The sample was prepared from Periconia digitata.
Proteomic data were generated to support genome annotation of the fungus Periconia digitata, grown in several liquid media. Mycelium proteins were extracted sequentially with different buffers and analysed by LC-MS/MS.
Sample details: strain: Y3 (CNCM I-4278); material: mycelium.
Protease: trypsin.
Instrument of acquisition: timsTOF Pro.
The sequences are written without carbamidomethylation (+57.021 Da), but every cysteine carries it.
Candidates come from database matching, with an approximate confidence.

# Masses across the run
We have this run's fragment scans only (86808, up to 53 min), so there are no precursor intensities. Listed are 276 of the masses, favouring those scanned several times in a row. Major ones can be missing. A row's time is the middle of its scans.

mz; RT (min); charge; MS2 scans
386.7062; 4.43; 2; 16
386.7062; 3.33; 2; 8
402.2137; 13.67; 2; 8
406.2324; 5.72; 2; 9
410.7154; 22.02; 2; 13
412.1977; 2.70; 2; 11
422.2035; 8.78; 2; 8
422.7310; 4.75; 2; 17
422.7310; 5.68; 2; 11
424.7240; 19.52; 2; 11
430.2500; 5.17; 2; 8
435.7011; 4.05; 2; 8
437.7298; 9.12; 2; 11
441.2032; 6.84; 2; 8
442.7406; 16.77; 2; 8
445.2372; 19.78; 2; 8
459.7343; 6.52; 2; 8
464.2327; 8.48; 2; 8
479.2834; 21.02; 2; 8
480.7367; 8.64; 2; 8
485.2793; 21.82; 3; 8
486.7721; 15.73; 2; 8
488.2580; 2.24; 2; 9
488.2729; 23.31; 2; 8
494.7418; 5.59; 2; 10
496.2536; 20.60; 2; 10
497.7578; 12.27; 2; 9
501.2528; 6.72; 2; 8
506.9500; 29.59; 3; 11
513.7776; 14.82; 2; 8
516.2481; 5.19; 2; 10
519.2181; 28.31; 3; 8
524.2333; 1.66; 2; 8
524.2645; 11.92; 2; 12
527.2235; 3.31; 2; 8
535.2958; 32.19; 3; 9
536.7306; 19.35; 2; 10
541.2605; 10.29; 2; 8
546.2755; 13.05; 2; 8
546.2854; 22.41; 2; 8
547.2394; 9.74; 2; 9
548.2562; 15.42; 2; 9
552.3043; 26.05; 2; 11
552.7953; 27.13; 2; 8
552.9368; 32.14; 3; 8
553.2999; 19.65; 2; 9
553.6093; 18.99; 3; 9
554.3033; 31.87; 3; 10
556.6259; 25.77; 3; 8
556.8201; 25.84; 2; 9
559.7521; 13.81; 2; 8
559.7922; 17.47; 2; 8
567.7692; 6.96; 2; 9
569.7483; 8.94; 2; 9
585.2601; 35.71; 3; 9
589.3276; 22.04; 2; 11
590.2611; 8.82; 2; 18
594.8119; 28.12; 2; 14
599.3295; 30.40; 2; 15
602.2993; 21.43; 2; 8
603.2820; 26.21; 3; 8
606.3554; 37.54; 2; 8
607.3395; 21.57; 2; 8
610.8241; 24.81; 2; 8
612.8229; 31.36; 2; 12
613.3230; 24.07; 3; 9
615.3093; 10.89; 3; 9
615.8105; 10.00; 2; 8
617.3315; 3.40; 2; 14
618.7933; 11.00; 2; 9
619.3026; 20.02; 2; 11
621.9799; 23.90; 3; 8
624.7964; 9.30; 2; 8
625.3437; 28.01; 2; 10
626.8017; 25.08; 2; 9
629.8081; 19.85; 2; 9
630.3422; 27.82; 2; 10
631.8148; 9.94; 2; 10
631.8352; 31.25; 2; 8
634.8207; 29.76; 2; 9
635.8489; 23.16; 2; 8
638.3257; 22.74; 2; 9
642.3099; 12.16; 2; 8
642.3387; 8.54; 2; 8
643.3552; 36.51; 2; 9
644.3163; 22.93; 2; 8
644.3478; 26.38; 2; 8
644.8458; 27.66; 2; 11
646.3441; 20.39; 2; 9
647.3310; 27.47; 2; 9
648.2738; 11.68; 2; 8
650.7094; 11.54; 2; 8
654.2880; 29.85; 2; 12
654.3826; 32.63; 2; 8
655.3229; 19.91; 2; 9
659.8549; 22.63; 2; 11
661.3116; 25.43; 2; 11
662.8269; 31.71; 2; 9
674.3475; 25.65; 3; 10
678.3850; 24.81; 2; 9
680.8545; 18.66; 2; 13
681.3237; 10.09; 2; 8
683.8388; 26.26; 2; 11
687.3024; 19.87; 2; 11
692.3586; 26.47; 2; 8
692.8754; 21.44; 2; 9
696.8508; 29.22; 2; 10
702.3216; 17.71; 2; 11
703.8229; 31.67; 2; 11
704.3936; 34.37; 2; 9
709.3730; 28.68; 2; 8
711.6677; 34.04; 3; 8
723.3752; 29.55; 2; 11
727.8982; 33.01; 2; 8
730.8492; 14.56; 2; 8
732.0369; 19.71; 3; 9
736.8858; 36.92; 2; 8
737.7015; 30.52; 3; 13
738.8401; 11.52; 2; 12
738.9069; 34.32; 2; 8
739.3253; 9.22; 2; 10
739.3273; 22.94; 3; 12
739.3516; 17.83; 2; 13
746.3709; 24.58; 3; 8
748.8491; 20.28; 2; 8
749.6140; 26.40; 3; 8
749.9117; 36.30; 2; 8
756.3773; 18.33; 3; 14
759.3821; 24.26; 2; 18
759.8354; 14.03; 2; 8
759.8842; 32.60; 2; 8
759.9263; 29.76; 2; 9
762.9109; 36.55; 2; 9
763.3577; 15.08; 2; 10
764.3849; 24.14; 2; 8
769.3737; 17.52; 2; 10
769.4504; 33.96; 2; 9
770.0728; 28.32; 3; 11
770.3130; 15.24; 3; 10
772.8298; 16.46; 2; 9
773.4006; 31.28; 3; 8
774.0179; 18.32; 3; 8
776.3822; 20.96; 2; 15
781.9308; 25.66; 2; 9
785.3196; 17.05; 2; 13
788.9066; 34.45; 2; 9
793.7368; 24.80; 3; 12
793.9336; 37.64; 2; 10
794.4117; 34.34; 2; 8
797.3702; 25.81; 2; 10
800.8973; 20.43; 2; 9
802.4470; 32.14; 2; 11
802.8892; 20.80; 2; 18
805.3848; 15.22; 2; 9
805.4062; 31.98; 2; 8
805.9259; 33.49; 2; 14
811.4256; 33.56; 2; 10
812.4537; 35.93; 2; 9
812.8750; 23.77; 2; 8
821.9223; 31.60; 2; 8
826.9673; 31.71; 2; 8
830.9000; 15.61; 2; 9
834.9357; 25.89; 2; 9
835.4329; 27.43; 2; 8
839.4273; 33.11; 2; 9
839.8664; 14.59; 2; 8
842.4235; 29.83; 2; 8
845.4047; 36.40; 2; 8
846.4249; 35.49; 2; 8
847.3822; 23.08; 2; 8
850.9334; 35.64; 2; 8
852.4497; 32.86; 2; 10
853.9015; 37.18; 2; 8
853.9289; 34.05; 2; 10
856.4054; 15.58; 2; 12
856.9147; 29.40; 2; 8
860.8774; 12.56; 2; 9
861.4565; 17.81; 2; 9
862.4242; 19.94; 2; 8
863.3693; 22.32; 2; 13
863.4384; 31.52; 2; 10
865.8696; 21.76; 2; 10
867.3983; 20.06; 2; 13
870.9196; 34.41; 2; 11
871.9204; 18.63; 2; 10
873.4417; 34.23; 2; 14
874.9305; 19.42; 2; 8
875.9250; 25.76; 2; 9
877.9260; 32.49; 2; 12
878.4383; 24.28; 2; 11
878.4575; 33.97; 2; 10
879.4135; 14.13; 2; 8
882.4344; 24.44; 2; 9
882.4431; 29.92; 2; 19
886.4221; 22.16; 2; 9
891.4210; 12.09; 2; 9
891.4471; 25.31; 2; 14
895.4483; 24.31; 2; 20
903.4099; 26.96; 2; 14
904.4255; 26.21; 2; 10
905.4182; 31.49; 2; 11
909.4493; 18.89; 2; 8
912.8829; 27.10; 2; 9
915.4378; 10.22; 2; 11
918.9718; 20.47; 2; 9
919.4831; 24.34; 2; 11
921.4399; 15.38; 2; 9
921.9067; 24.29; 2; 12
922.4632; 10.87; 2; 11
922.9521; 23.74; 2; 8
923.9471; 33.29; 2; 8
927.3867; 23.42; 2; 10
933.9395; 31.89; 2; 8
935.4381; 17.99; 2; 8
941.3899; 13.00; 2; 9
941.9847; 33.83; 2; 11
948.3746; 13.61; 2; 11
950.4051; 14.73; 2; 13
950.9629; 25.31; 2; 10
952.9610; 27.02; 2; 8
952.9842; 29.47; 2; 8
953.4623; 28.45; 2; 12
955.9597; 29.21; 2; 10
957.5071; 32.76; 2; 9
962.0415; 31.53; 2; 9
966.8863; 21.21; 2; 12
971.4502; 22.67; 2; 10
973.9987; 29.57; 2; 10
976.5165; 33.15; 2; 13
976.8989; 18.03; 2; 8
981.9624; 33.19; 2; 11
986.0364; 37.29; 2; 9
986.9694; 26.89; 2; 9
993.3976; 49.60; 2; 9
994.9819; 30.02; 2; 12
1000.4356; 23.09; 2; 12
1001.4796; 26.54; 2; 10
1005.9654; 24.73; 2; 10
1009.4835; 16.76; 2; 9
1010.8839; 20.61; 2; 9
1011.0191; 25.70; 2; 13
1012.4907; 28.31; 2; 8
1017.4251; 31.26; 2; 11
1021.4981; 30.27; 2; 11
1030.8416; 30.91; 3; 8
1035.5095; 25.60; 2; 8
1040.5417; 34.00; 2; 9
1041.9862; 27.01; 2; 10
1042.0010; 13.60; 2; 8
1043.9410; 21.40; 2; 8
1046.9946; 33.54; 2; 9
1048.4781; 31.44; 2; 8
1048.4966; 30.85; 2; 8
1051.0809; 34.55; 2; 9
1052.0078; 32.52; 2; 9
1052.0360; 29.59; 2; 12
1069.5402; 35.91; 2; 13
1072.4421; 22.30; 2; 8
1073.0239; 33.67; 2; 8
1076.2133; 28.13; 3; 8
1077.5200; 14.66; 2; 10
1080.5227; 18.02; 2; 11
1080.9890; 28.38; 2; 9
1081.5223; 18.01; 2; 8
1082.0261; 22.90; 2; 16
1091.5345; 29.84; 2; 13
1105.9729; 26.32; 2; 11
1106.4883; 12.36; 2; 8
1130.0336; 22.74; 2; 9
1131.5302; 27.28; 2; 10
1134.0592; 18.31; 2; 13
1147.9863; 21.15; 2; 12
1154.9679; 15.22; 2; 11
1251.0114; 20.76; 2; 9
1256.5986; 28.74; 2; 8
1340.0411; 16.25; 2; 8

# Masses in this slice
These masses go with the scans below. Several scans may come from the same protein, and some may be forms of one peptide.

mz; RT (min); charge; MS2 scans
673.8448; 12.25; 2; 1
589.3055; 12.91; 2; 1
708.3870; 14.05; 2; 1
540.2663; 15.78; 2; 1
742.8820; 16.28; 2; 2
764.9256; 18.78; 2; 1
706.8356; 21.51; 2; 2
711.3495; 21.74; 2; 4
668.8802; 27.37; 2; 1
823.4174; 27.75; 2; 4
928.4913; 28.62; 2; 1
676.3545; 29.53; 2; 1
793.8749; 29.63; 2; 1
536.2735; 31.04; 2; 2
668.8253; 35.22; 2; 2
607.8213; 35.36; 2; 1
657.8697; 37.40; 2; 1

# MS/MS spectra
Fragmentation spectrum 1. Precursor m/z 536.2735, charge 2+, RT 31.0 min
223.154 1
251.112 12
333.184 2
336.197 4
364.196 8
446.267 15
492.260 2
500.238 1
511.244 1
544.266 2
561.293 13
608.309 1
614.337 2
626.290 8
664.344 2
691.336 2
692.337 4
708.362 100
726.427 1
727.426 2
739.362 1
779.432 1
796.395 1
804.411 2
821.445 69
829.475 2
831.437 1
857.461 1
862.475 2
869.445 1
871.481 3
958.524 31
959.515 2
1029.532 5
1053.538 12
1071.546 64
Fragment matches:
333.184  y3
446.267  y4
561.293  y5
708.362  y6
821.445  y7
251.112  b2
364.196  b3
626.290  b5
739.362  b6
796.395  b7
544.266  y5-NH3
691.336  y6-NH3
804.411  y7-NH3
336.197  a3
1071.546  precursor
Best candidate: [Acetyl]-AHIFDIGTR
Estimated probability: 0.99

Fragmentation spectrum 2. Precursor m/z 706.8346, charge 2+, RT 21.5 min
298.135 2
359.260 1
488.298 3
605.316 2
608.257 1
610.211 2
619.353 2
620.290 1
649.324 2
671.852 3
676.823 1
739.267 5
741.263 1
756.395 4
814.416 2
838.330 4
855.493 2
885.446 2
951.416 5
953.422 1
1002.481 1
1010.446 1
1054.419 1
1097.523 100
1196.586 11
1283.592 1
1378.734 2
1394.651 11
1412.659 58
Fragment matches:
359.260  y3
488.298  y4
619.353  y5
756.395  y6
885.446  y7
1097.523  y9
1196.586  y10
649.324  y11^2
1054.419  b9
298.135  b3-H2O
1412.659  precursor
739.267  int(PDEHME)
Best candidate: DTVPDEHMEVLK
Estimated probability: 0.99

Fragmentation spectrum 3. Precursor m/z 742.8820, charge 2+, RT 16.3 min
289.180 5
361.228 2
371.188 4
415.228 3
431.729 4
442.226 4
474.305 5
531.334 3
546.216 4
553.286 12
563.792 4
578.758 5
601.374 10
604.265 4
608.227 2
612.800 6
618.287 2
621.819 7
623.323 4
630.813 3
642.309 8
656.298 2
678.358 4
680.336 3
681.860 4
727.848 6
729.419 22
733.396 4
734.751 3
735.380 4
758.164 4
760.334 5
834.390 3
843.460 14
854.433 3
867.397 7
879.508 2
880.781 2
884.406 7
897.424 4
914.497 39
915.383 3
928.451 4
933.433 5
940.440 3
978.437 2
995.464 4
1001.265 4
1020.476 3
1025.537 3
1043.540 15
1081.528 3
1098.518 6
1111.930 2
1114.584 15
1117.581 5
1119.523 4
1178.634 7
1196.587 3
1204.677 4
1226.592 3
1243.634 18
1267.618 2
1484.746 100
Fragment matches:
289.180  y3
729.419  y8
843.460  y9
914.497  y10
1043.540  y11
1114.584  y12
621.819  y13^2
678.358  y14^2
371.188  b3
442.226  b4
642.309  b6
884.406  b8
1196.587  b12
1267.618  b13
1025.537  y11-H2O
Best candidate: ELQAEANQAGIAAAK
Estimated probability: 0.99

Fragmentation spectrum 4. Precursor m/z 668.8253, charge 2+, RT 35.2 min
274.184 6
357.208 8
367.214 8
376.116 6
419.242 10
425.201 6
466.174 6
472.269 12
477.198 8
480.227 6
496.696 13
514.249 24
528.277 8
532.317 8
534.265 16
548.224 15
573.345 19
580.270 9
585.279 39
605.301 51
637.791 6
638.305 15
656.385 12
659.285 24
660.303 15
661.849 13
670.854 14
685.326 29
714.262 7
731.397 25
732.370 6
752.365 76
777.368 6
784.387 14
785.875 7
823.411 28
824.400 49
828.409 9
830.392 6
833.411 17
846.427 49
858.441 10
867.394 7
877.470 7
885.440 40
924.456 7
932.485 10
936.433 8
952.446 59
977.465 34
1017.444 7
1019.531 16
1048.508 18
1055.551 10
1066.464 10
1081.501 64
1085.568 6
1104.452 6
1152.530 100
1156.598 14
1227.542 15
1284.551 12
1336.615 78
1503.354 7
Fragment matches:
419.242  y3
534.265  y4
605.301  y5
752.365  y6
823.411  y7
952.446  y8
1081.501  y9
1152.530  y10
514.249  b5
585.279  b6
732.370  b7
477.198  int(EEAF)
Best candidate: AIAEEAFADMLR
Estimated probability: 0.99

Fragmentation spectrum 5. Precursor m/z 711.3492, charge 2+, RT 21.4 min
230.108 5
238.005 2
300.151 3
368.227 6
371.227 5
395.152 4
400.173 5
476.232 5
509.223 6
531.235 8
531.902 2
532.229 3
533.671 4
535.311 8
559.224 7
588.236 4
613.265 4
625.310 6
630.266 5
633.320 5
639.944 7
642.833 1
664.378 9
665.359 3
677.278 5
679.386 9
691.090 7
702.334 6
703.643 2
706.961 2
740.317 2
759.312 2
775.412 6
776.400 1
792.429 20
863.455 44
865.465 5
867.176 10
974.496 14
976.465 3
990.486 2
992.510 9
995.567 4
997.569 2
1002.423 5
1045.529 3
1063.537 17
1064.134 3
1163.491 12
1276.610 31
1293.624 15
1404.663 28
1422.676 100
Fragment matches:
664.378  y5
792.429  y6
863.455  y7
992.510  y8
1063.537  y9
1293.624  y11
630.266  b7
371.227  y3-NH3
775.412  y6-NH3
974.496  y8-H2O
1045.529  y9-H2O
1276.610  y11-NH3
740.317  b8-H2O
702.334  precursor-H2O^2
Best candidate: GATEAEAQEFQLK
Estimated probability: 0.99

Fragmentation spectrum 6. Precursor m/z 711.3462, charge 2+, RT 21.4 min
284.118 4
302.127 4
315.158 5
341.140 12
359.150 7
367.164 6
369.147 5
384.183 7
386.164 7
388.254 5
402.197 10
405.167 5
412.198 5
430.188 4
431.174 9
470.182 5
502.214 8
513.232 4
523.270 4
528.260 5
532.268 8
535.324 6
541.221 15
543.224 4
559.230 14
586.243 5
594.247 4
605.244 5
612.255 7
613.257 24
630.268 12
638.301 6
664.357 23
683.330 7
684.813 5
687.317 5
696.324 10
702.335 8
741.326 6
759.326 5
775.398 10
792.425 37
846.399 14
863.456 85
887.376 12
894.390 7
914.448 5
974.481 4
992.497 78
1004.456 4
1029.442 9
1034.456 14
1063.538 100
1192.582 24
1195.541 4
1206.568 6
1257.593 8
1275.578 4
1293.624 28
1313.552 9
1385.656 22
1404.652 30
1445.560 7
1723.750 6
Same precursor as scan 5 and at about the same time. Shared peaks include scan 5's b7, y6, y7, y8, y9 and y11.
Fragment matches:
388.254  y3
535.324  y4
664.357  y5
792.425  y6
863.456  y7
992.497  y8
1063.538  y9
532.268  y9^2
1192.582  y10
1293.624  y11
359.150  b4
430.188  b5
559.230  b6
630.268  b7
887.376  b9
1034.456  b10
1275.578  b12
775.398  y6-NH3
974.481  y8-H2O
523.270  y9-H2O^2
638.301  y11-H2O^2
341.140  b4-H2O
541.221  b6-H2O
612.255  b7-H2O
1257.593  b12-H2O
402.197  a5
702.335  precursor-H2O^2
431.174  int(TEAE)
Best candidate: GATEAEAQEFQLK
Estimated probability: 0.99

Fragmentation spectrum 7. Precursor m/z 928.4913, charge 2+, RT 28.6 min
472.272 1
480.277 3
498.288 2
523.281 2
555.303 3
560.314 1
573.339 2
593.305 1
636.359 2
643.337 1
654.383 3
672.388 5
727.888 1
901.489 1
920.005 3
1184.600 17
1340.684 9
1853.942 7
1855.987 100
Fragment matches:
901.489  y7
1340.684  y12
672.388  b7
1184.600  b12
498.288  b5-H2O
555.303  b6-H2O
654.383  b7-H2O
1855.987  precursor
Best candidate: SLTTIGVPADTQHQIFK
Estimated probability: 0.90

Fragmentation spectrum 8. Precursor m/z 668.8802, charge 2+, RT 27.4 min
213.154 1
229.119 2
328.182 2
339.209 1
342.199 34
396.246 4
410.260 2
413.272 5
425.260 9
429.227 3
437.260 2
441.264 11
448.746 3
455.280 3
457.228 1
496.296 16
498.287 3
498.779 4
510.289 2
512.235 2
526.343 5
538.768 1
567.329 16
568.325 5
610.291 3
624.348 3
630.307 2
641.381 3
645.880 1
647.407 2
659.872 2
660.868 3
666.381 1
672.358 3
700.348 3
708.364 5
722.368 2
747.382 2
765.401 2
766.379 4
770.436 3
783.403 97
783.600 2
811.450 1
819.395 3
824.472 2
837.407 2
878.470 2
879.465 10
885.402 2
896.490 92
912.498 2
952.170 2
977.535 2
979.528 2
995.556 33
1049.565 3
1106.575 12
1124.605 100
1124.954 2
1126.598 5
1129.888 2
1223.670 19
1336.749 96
Fragment matches:
425.260  y3
496.296  y4
567.329  y5
783.403  y7
896.490  y8
448.746  y8^2
995.556  y9
498.287  y9^2
1124.605  y10
1223.670  y11
342.199  b3
441.264  b4
770.436  b7
912.498  b9
1049.565  b10
765.401  y7-H2O
766.379  y7-NH3
878.470  y8-H2O
879.465  y8-NH3
977.535  y9-H2O
1106.575  y10-H2O
413.272  a4
659.872  precursor-H2O^2
1336.749  precursor
229.119  int(VE)
328.182  int(VEV)
457.228  int(EVLD)
Best candidate: LVEVLDTAAHIR
Estimated probability: 0.99

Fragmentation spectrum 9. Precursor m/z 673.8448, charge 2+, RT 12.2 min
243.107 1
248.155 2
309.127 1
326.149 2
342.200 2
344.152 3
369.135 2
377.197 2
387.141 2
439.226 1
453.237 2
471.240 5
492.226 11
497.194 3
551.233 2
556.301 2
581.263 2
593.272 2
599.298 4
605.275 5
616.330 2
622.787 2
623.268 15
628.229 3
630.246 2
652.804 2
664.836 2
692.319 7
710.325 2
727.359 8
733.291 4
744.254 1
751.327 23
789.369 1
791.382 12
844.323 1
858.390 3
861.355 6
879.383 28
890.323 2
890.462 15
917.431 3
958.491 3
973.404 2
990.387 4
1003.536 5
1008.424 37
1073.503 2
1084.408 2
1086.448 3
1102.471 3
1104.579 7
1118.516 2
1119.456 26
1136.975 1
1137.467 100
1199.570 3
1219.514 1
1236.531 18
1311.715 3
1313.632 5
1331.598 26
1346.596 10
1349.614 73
Fragment matches:
605.275  y7
692.319  y8
791.382  y9
890.462  y10
1003.536  y11
1104.579  y12
243.107  b2
344.152  b3
556.301  b5
326.149  b3-H2O
439.226  b4-H2O
664.836  precursor-H2O^2
Best candidate: NQTIVVSGESGAGK
Estimated probability: 0.90

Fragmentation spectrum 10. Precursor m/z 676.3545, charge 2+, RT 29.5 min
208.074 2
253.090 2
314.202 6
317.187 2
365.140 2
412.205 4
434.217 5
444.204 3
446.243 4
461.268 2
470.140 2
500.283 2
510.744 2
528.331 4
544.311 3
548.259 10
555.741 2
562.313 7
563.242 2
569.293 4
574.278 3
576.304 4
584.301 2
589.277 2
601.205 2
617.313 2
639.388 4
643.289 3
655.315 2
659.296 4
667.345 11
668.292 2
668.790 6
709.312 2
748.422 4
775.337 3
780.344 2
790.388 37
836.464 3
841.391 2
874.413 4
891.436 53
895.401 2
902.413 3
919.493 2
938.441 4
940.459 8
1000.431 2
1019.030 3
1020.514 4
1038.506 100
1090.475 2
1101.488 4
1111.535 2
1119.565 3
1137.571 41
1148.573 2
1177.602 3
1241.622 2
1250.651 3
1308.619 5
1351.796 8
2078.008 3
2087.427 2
Fragment matches:
434.217  y4
548.259  y5
790.388  y7
891.436  y8
1038.506  y9
1137.571  y10
569.293  y10^2
1250.651  y11
314.202  b3
461.268  b4
562.313  b5
659.296  y6-H2O
874.413  y8-NH3
1020.514  y9-H2O
510.744  y9-H2O^2
1119.565  y10-H2O
617.313  y11-NH3^2
544.311  b5-H2O
667.345  precursor-H2O^2
Best candidate: TLVFTLENGETK
Estimated probability: 0.99

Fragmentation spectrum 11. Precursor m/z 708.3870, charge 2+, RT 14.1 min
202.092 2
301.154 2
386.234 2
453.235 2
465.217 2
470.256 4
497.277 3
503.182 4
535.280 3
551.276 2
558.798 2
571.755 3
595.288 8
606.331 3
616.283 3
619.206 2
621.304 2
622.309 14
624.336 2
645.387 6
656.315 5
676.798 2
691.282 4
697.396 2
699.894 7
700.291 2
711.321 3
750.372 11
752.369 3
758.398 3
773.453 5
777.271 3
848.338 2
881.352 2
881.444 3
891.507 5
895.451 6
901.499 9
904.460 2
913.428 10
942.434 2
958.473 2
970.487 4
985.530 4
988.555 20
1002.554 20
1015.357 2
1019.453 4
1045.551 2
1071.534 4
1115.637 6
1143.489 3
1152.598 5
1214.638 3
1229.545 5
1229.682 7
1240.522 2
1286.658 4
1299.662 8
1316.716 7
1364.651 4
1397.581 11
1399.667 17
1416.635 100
Fragment matches:
645.387  y6
773.453  y7
901.499  y8
1002.554  y9
1115.637  y10
1229.682  y11
1316.716  y12
301.154  b3
970.487  b9
1071.534  b10
985.530  y9-NH3
606.331  y11-H2O^2
497.277  b5-H2O
881.444  b8-H2O
1152.598  b11-H2O
699.894  precursor-NH3^2
Best candidate: VSNLTQQQATVVK
Estimated probability: 0.99

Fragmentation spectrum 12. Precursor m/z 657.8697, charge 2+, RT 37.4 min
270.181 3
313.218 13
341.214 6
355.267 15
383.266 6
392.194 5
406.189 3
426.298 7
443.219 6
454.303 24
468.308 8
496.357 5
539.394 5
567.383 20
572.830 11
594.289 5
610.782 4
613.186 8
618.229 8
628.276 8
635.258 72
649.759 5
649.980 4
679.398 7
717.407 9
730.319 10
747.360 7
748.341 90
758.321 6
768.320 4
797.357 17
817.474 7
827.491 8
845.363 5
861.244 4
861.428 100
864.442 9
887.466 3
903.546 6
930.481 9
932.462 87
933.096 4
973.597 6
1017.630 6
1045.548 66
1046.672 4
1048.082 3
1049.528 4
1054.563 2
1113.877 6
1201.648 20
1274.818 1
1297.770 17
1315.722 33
Fragment matches:
635.258  y5
748.341  y6
861.428  y7
932.462  y8
1045.548  y9
1201.648  y11
270.181  b3
383.266  b4
454.303  b5
567.383  b6
618.229  y5-NH3
355.267  a4
341.214  int(GVLA)
Best candidate: LGVLALLDEESR
Estimated probability: 0.90

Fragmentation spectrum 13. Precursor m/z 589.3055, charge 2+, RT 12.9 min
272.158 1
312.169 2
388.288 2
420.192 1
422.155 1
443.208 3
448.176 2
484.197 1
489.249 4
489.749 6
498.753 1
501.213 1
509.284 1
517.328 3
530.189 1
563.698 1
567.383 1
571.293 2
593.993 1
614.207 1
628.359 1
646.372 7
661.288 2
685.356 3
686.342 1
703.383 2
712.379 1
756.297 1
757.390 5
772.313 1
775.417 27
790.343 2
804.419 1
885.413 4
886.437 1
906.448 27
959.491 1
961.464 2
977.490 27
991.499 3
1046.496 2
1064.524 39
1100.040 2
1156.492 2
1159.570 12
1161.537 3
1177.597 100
Fragment matches:
388.288  y3
517.328  y4
646.372  y5
775.417  y6
906.448  y7
977.490  y8
489.249  y8^2
1064.524  y9
272.158  b3
661.288  b6
628.359  y5-H2O
959.491  y8-H2O
1046.496  y9-H2O
772.313  b7-H2O
1177.597  precursor
501.213  int(EEEL)
Best candidate: LSAMEEELKK
Estimated probability: 0.99

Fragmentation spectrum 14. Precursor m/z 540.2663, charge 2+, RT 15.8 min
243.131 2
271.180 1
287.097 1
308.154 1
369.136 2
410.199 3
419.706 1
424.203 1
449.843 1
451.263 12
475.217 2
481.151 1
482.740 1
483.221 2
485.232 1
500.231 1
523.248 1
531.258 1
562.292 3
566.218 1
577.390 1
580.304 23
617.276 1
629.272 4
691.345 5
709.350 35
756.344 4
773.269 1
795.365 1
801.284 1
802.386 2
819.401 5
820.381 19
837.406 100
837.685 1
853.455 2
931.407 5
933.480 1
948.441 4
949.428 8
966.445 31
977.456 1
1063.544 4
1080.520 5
Fragment matches:
451.263  y3
580.304  y4
709.350  y5
837.406  y6
966.445  y7
243.131  b2
500.231  b4
629.272  b5
562.292  y4-H2O
820.381  y6-NH3
410.199  y6-H2O^2
948.441  y7-H2O
475.217  y7-NH3^2
531.258  precursor-H2O^2
Best candidate: LEQEEYLR
Estimated probability: 0.99

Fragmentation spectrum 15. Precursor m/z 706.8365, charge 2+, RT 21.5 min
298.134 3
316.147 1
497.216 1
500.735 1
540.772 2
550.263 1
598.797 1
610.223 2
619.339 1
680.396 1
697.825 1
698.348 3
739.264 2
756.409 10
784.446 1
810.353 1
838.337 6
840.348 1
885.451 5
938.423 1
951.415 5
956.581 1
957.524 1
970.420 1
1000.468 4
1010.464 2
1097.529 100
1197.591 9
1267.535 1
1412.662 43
Same precursor as scan 2 and at about the same time. Shared peaks include scan 2's y5, y6, y7 and y9.
Fragment matches:
619.339  y5
756.409  y6
885.451  y7
1000.468  y8
500.735  y8^2
1097.529  y9
598.797  y10^2
316.147  b3
298.134  b3-H2O
697.825  precursor-H2O^2
1412.662  precursor
497.216  int(HMEV)
610.223  int(PDEHM)
739.264  int(PDEHME)
Best candidate: DTVPDEHMEVLK
Estimated probability: 0.99

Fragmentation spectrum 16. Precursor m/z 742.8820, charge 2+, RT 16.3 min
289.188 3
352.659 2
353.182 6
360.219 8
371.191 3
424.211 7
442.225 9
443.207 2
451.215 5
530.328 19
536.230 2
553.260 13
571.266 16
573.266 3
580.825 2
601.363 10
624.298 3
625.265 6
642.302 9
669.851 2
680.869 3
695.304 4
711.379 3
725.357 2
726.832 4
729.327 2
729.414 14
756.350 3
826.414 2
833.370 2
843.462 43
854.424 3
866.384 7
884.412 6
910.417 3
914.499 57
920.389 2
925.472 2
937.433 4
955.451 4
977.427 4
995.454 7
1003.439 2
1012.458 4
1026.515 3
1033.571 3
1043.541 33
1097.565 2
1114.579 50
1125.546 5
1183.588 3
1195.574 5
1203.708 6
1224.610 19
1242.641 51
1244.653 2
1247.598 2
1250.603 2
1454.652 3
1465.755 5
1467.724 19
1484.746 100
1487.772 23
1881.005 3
The same precursor as scan 3 and at about the same time. Recurring here: scan 3's b6, b8, y3, y8, y9, y10, y11 and y12.
Fragment matches:
289.188  y3
360.219  y4
530.328  y6
601.363  y7
729.414  y8
843.462  y9
914.499  y10
1043.541  y11
1114.579  y12
1242.641  y13
371.191  b3
442.225  b4
571.266  b5
642.302  b6
756.350  b7
884.412  b8
955.451  b9
1012.458  b10
1125.546  b11
1026.515  y11-NH3
1097.565  y12-NH3
1224.610  y13-H2O
669.851  y14-NH3^2
353.182  b3-H2O
424.211  b4-H2O
553.260  b5-H2O
624.298  b6-H2O
866.384  b8-H2O
937.433  b9-H2O
995.454  b10-NH3
1250.603  b13-NH3
Best candidate: ELQAEANQAGIAAAK
Estimated probability: 0.99

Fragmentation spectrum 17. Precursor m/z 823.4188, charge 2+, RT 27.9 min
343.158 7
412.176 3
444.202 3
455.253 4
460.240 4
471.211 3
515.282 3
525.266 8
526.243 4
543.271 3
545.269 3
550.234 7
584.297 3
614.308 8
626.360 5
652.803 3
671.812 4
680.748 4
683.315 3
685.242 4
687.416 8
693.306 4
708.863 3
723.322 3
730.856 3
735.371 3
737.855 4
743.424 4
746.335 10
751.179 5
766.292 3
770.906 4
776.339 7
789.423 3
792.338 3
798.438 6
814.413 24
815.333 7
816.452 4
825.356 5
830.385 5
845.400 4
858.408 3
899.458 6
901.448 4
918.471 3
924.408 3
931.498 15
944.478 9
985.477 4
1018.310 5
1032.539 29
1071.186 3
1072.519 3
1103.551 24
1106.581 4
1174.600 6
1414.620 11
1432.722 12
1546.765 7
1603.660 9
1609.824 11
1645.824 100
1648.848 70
Fragment matches:
687.416  y6
816.452  y7
931.498  y8
1032.539  y9
1103.551  y10
1432.722  y13
1546.765  y14
343.158  b3
543.271  b5
614.308  b6
830.385  b8
1072.519  b10
798.438  y7-H2O
412.176  b4-H2O
525.266  b5-H2O
526.243  b5-NH3
515.282  a5
814.413  precursor-H2O^2
1645.824  precursor
Best candidate: VNESLATDEIISQAR
Estimated probability: 0.99

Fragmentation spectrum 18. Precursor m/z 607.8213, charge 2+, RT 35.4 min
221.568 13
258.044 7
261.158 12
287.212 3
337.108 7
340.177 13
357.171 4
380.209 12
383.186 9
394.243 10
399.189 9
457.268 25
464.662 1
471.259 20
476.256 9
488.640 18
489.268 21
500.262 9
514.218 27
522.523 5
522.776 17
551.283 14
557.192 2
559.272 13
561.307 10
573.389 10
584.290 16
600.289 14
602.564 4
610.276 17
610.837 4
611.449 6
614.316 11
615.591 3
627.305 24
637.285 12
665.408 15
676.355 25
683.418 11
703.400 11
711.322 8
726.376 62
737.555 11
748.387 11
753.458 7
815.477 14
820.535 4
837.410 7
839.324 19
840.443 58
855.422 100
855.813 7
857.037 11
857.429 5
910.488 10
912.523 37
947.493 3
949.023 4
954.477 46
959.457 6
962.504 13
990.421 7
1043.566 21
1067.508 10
Fragment matches:
399.189  y4
514.218  y5
627.305  y6
726.376  y7
855.422  y8
954.477  y9
261.158  b2
489.268  b4
837.410  y8-H2O
471.259  b4-H2O
683.418  b6-H2O
Best candidate: FLVEVLDTAAH
Estimated probability: 0.99

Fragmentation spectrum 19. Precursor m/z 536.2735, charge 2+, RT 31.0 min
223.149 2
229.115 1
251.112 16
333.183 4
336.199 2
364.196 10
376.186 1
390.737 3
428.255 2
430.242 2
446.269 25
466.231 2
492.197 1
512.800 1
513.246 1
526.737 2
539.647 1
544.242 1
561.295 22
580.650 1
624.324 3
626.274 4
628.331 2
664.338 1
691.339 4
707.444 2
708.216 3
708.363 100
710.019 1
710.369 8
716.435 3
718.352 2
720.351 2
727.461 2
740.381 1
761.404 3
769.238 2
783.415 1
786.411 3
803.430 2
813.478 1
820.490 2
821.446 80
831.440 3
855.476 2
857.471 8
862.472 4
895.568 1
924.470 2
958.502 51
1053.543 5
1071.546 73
The same precursor as scan 1 and at about the same time. Shared peaks include that scan's b2, b3, y3, y4, y5, y6 and y7.
Fragment matches:
333.183  y3
446.269  y4
561.295  y5
708.363  y6
821.446  y7
958.502  y8
251.112  b2
364.196  b3
428.255  y4-H2O
691.339  y6-NH3
803.430  y7-H2O
336.199  a3
1071.546  precursor
229.115  int(DI)
376.186  int(IFD)
513.246  int(HIFD)
Best candidate: [Acetyl]-AHIFDIGTR
Estimated probability: 0.99

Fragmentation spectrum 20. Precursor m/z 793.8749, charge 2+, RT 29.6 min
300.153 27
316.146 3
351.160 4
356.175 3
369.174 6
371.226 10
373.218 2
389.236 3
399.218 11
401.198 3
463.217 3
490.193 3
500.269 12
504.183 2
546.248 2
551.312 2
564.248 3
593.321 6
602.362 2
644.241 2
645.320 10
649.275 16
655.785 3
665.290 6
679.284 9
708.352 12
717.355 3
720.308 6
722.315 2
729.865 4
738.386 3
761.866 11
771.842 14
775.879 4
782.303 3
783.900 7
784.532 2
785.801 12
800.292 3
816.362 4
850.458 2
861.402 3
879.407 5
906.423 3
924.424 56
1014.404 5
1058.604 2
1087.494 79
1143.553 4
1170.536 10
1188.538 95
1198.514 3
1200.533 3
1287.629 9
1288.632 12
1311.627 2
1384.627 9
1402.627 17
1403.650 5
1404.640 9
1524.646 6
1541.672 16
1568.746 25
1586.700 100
Fragment matches:
389.236  y3
593.321  y5
708.352  y6
924.424  y8
1087.494  y9
1188.538  y10
1287.629  y11
1402.627  y12
300.153  b3
399.218  b4
500.269  b5
879.407  b8
1198.514  b11
1311.627  b12
371.226  y3-H2O
906.423  y8-H2O
1170.536  y10-H2O
1384.627  y12-H2O
645.320  b6-H2O
861.402  b8-H2O
316.146  int(DVT)
1288.632  y11+i
Best candidate: AIDVTYESDGFIEK
Estimated probability: 0.99

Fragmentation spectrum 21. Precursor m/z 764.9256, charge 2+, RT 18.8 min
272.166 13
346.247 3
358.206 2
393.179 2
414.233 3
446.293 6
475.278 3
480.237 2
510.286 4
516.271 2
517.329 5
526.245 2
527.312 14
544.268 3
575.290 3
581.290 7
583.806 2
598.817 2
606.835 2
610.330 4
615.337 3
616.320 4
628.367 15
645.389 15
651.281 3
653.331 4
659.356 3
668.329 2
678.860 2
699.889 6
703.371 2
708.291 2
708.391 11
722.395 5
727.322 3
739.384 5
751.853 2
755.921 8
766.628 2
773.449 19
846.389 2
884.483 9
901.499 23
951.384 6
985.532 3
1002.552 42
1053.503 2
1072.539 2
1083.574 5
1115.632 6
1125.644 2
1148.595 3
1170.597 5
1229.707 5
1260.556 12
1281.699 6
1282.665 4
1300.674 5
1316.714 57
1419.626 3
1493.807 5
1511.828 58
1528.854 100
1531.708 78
Compared with scan 11, the neutral mass is about 113.08 Da heavier. Recurring here: that scan's y6, y7, y8, y9, y10 and y12. Moved by the same mass: scan 11's b3 to 414.233 (b4 here), b9 to 1083.574 (b10 here).
Fragment matches:
446.293  y4
517.329  y5
645.389  y6
773.449  y7
901.499  y8
1002.552  y9
1115.632  y10
615.337  y11^2
1316.714  y12
708.391  y13^2
414.233  b4
527.312  b5
628.367  b6
884.483  b8
1083.574  b10
985.532  y9-NH3
606.835  y11-NH3^2
699.889  y13-NH3^2
510.286  b5-NH3
739.384  b7-NH3
755.921  precursor-H2O^2
1528.854  precursor
Best candidate: IVSNLTQQQATVVK
Estimated probability: 0.99

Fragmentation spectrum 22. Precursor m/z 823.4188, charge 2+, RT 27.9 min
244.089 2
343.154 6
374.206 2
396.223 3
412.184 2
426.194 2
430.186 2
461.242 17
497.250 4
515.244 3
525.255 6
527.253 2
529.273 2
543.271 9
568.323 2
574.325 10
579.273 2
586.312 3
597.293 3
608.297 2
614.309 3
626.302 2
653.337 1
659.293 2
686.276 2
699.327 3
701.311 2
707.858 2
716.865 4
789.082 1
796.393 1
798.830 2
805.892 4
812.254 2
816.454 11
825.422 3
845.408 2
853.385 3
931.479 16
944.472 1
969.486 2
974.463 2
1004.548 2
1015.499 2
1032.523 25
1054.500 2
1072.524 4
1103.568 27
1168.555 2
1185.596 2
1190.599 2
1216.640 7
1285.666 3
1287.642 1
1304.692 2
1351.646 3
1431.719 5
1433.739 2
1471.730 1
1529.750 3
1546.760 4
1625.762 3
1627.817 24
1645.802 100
The same precursor as scan 17 and at about the same time. Shared peaks include that scan's b5, b6, b10, y7, y8, y9, y10 and y14.
Fragment matches:
374.206  y3
461.242  y4
574.325  y5
816.454  y7
931.479  y8
1032.523  y9
1103.568  y10
1216.640  y11
716.865  y13^2
1546.760  y14
343.154  b3
430.186  b4
543.271  b5
614.309  b6
1072.524  b10
1185.596  b11
1471.730  b14
1015.499  y9-NH3
1285.666  y12-H2O
707.858  y13-H2O^2
1529.750  y14-NH3
412.184  b4-H2O
525.255  b5-H2O
597.293  b6-NH3
1054.500  b10-H2O
1168.555  b11-NH3
586.312  a6
244.089  int(NE)
Best candidate: VNESLATDEIISQAR
Estimated probability: 0.99

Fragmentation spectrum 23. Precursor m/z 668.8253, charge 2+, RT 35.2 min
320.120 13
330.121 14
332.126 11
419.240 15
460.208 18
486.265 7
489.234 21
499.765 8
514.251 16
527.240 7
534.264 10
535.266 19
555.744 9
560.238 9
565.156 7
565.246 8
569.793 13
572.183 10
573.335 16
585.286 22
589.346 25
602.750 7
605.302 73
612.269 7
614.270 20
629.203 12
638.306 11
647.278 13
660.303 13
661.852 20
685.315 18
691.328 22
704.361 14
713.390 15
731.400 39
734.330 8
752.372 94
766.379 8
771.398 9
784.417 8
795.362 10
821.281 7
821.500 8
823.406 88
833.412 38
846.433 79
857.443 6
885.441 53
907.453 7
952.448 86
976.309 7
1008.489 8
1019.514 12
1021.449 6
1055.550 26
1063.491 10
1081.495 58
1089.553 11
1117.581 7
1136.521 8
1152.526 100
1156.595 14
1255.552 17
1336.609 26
Same precursor as scan 4 and at about the same time. Shared peaks include that scan's y3, y4, y5, y6, y7, y8, y9 and y10.
Fragment matches:
419.240  y3
534.264  y4
605.302  y5
752.372  y6
823.406  y7
952.448  y8
1081.495  y9
1152.526  y10
514.251  b5
585.286  b6
1063.491  y9-H2O
Best candidate: AIAEEAFADMLR
Estimated probability: 0.99

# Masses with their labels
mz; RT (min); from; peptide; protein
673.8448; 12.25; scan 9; NQTIVVSGESGAGK; Myosin-2 (A0A9W4XIM7)
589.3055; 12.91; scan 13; LSAMEEELKK; Myosin-2 (A0A9W4XIM7)
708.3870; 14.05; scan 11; VSNLTQQQATVVK; Myosin-2 (A0A9W4XIM7)
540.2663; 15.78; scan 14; LEQEEYLR; Myosin-2 (A0A9W4XIM7)
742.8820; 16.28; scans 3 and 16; ELQAEANQAGIAAAK; Myosin-2 (A0A9W4XIM7)
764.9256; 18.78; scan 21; IVSNLTQQQATVVK; Myosin-2 (A0A9W4XIM7)
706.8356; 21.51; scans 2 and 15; DTVPDEHMEVLK; Myosin-2 (A0A9W4XIM7)
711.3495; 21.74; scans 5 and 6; GATEAEAQEFQLK; Myosin-2 (A0A9W4XIM7)
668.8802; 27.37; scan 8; LVEVLDTAAHIR; Myosin-2 (A0A9W4XIM7)
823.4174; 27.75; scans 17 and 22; VNESLATDEIISQAR; Myosin-2 (A0A9W4XIM7)
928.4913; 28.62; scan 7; SLTTIGVPADTQHQIFK; Myosin-2 (A0A9W4XIM7)
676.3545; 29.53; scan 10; TLVFTLENGETK; Myosin-2 (A0A9W4XIM7)
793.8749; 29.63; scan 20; AIDVTYESDGFIEK; Myosin-2 (A0A9W4XIM7)
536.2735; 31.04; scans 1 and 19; [Acetyl]-AHIFDIGTR; Myosin-2 (A0A9W4XIM7)
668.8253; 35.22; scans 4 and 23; AIAEEAFADMLR; Myosin-2 (A0A9W4XIM7)
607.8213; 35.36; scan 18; FLVEVLDTAAH; Myosin-2 (A0A9W4XIM7)
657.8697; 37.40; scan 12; LGVLALLDEESR; Myosin-2 (A0A9W4XIM7)

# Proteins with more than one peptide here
- Scans 1, 2, 3, 4, 5, 6, 7, 8, 9, 10, 11, 12, 13, 14, 15, 16, 17, 18, 19, 20, 21, 22 and 23: 17 peptides of Myosin-2 (PDIGIT_LOCUS6387, A0A9W4XIM7). These scans cover residues 2-10, 36-47, 146-157, 161-174, 283-295, 326-342, 401-414, 433-447, 489-496, 520-531, 572-585, 588-599, 605-617 and 985-1009 of its 1578 residues.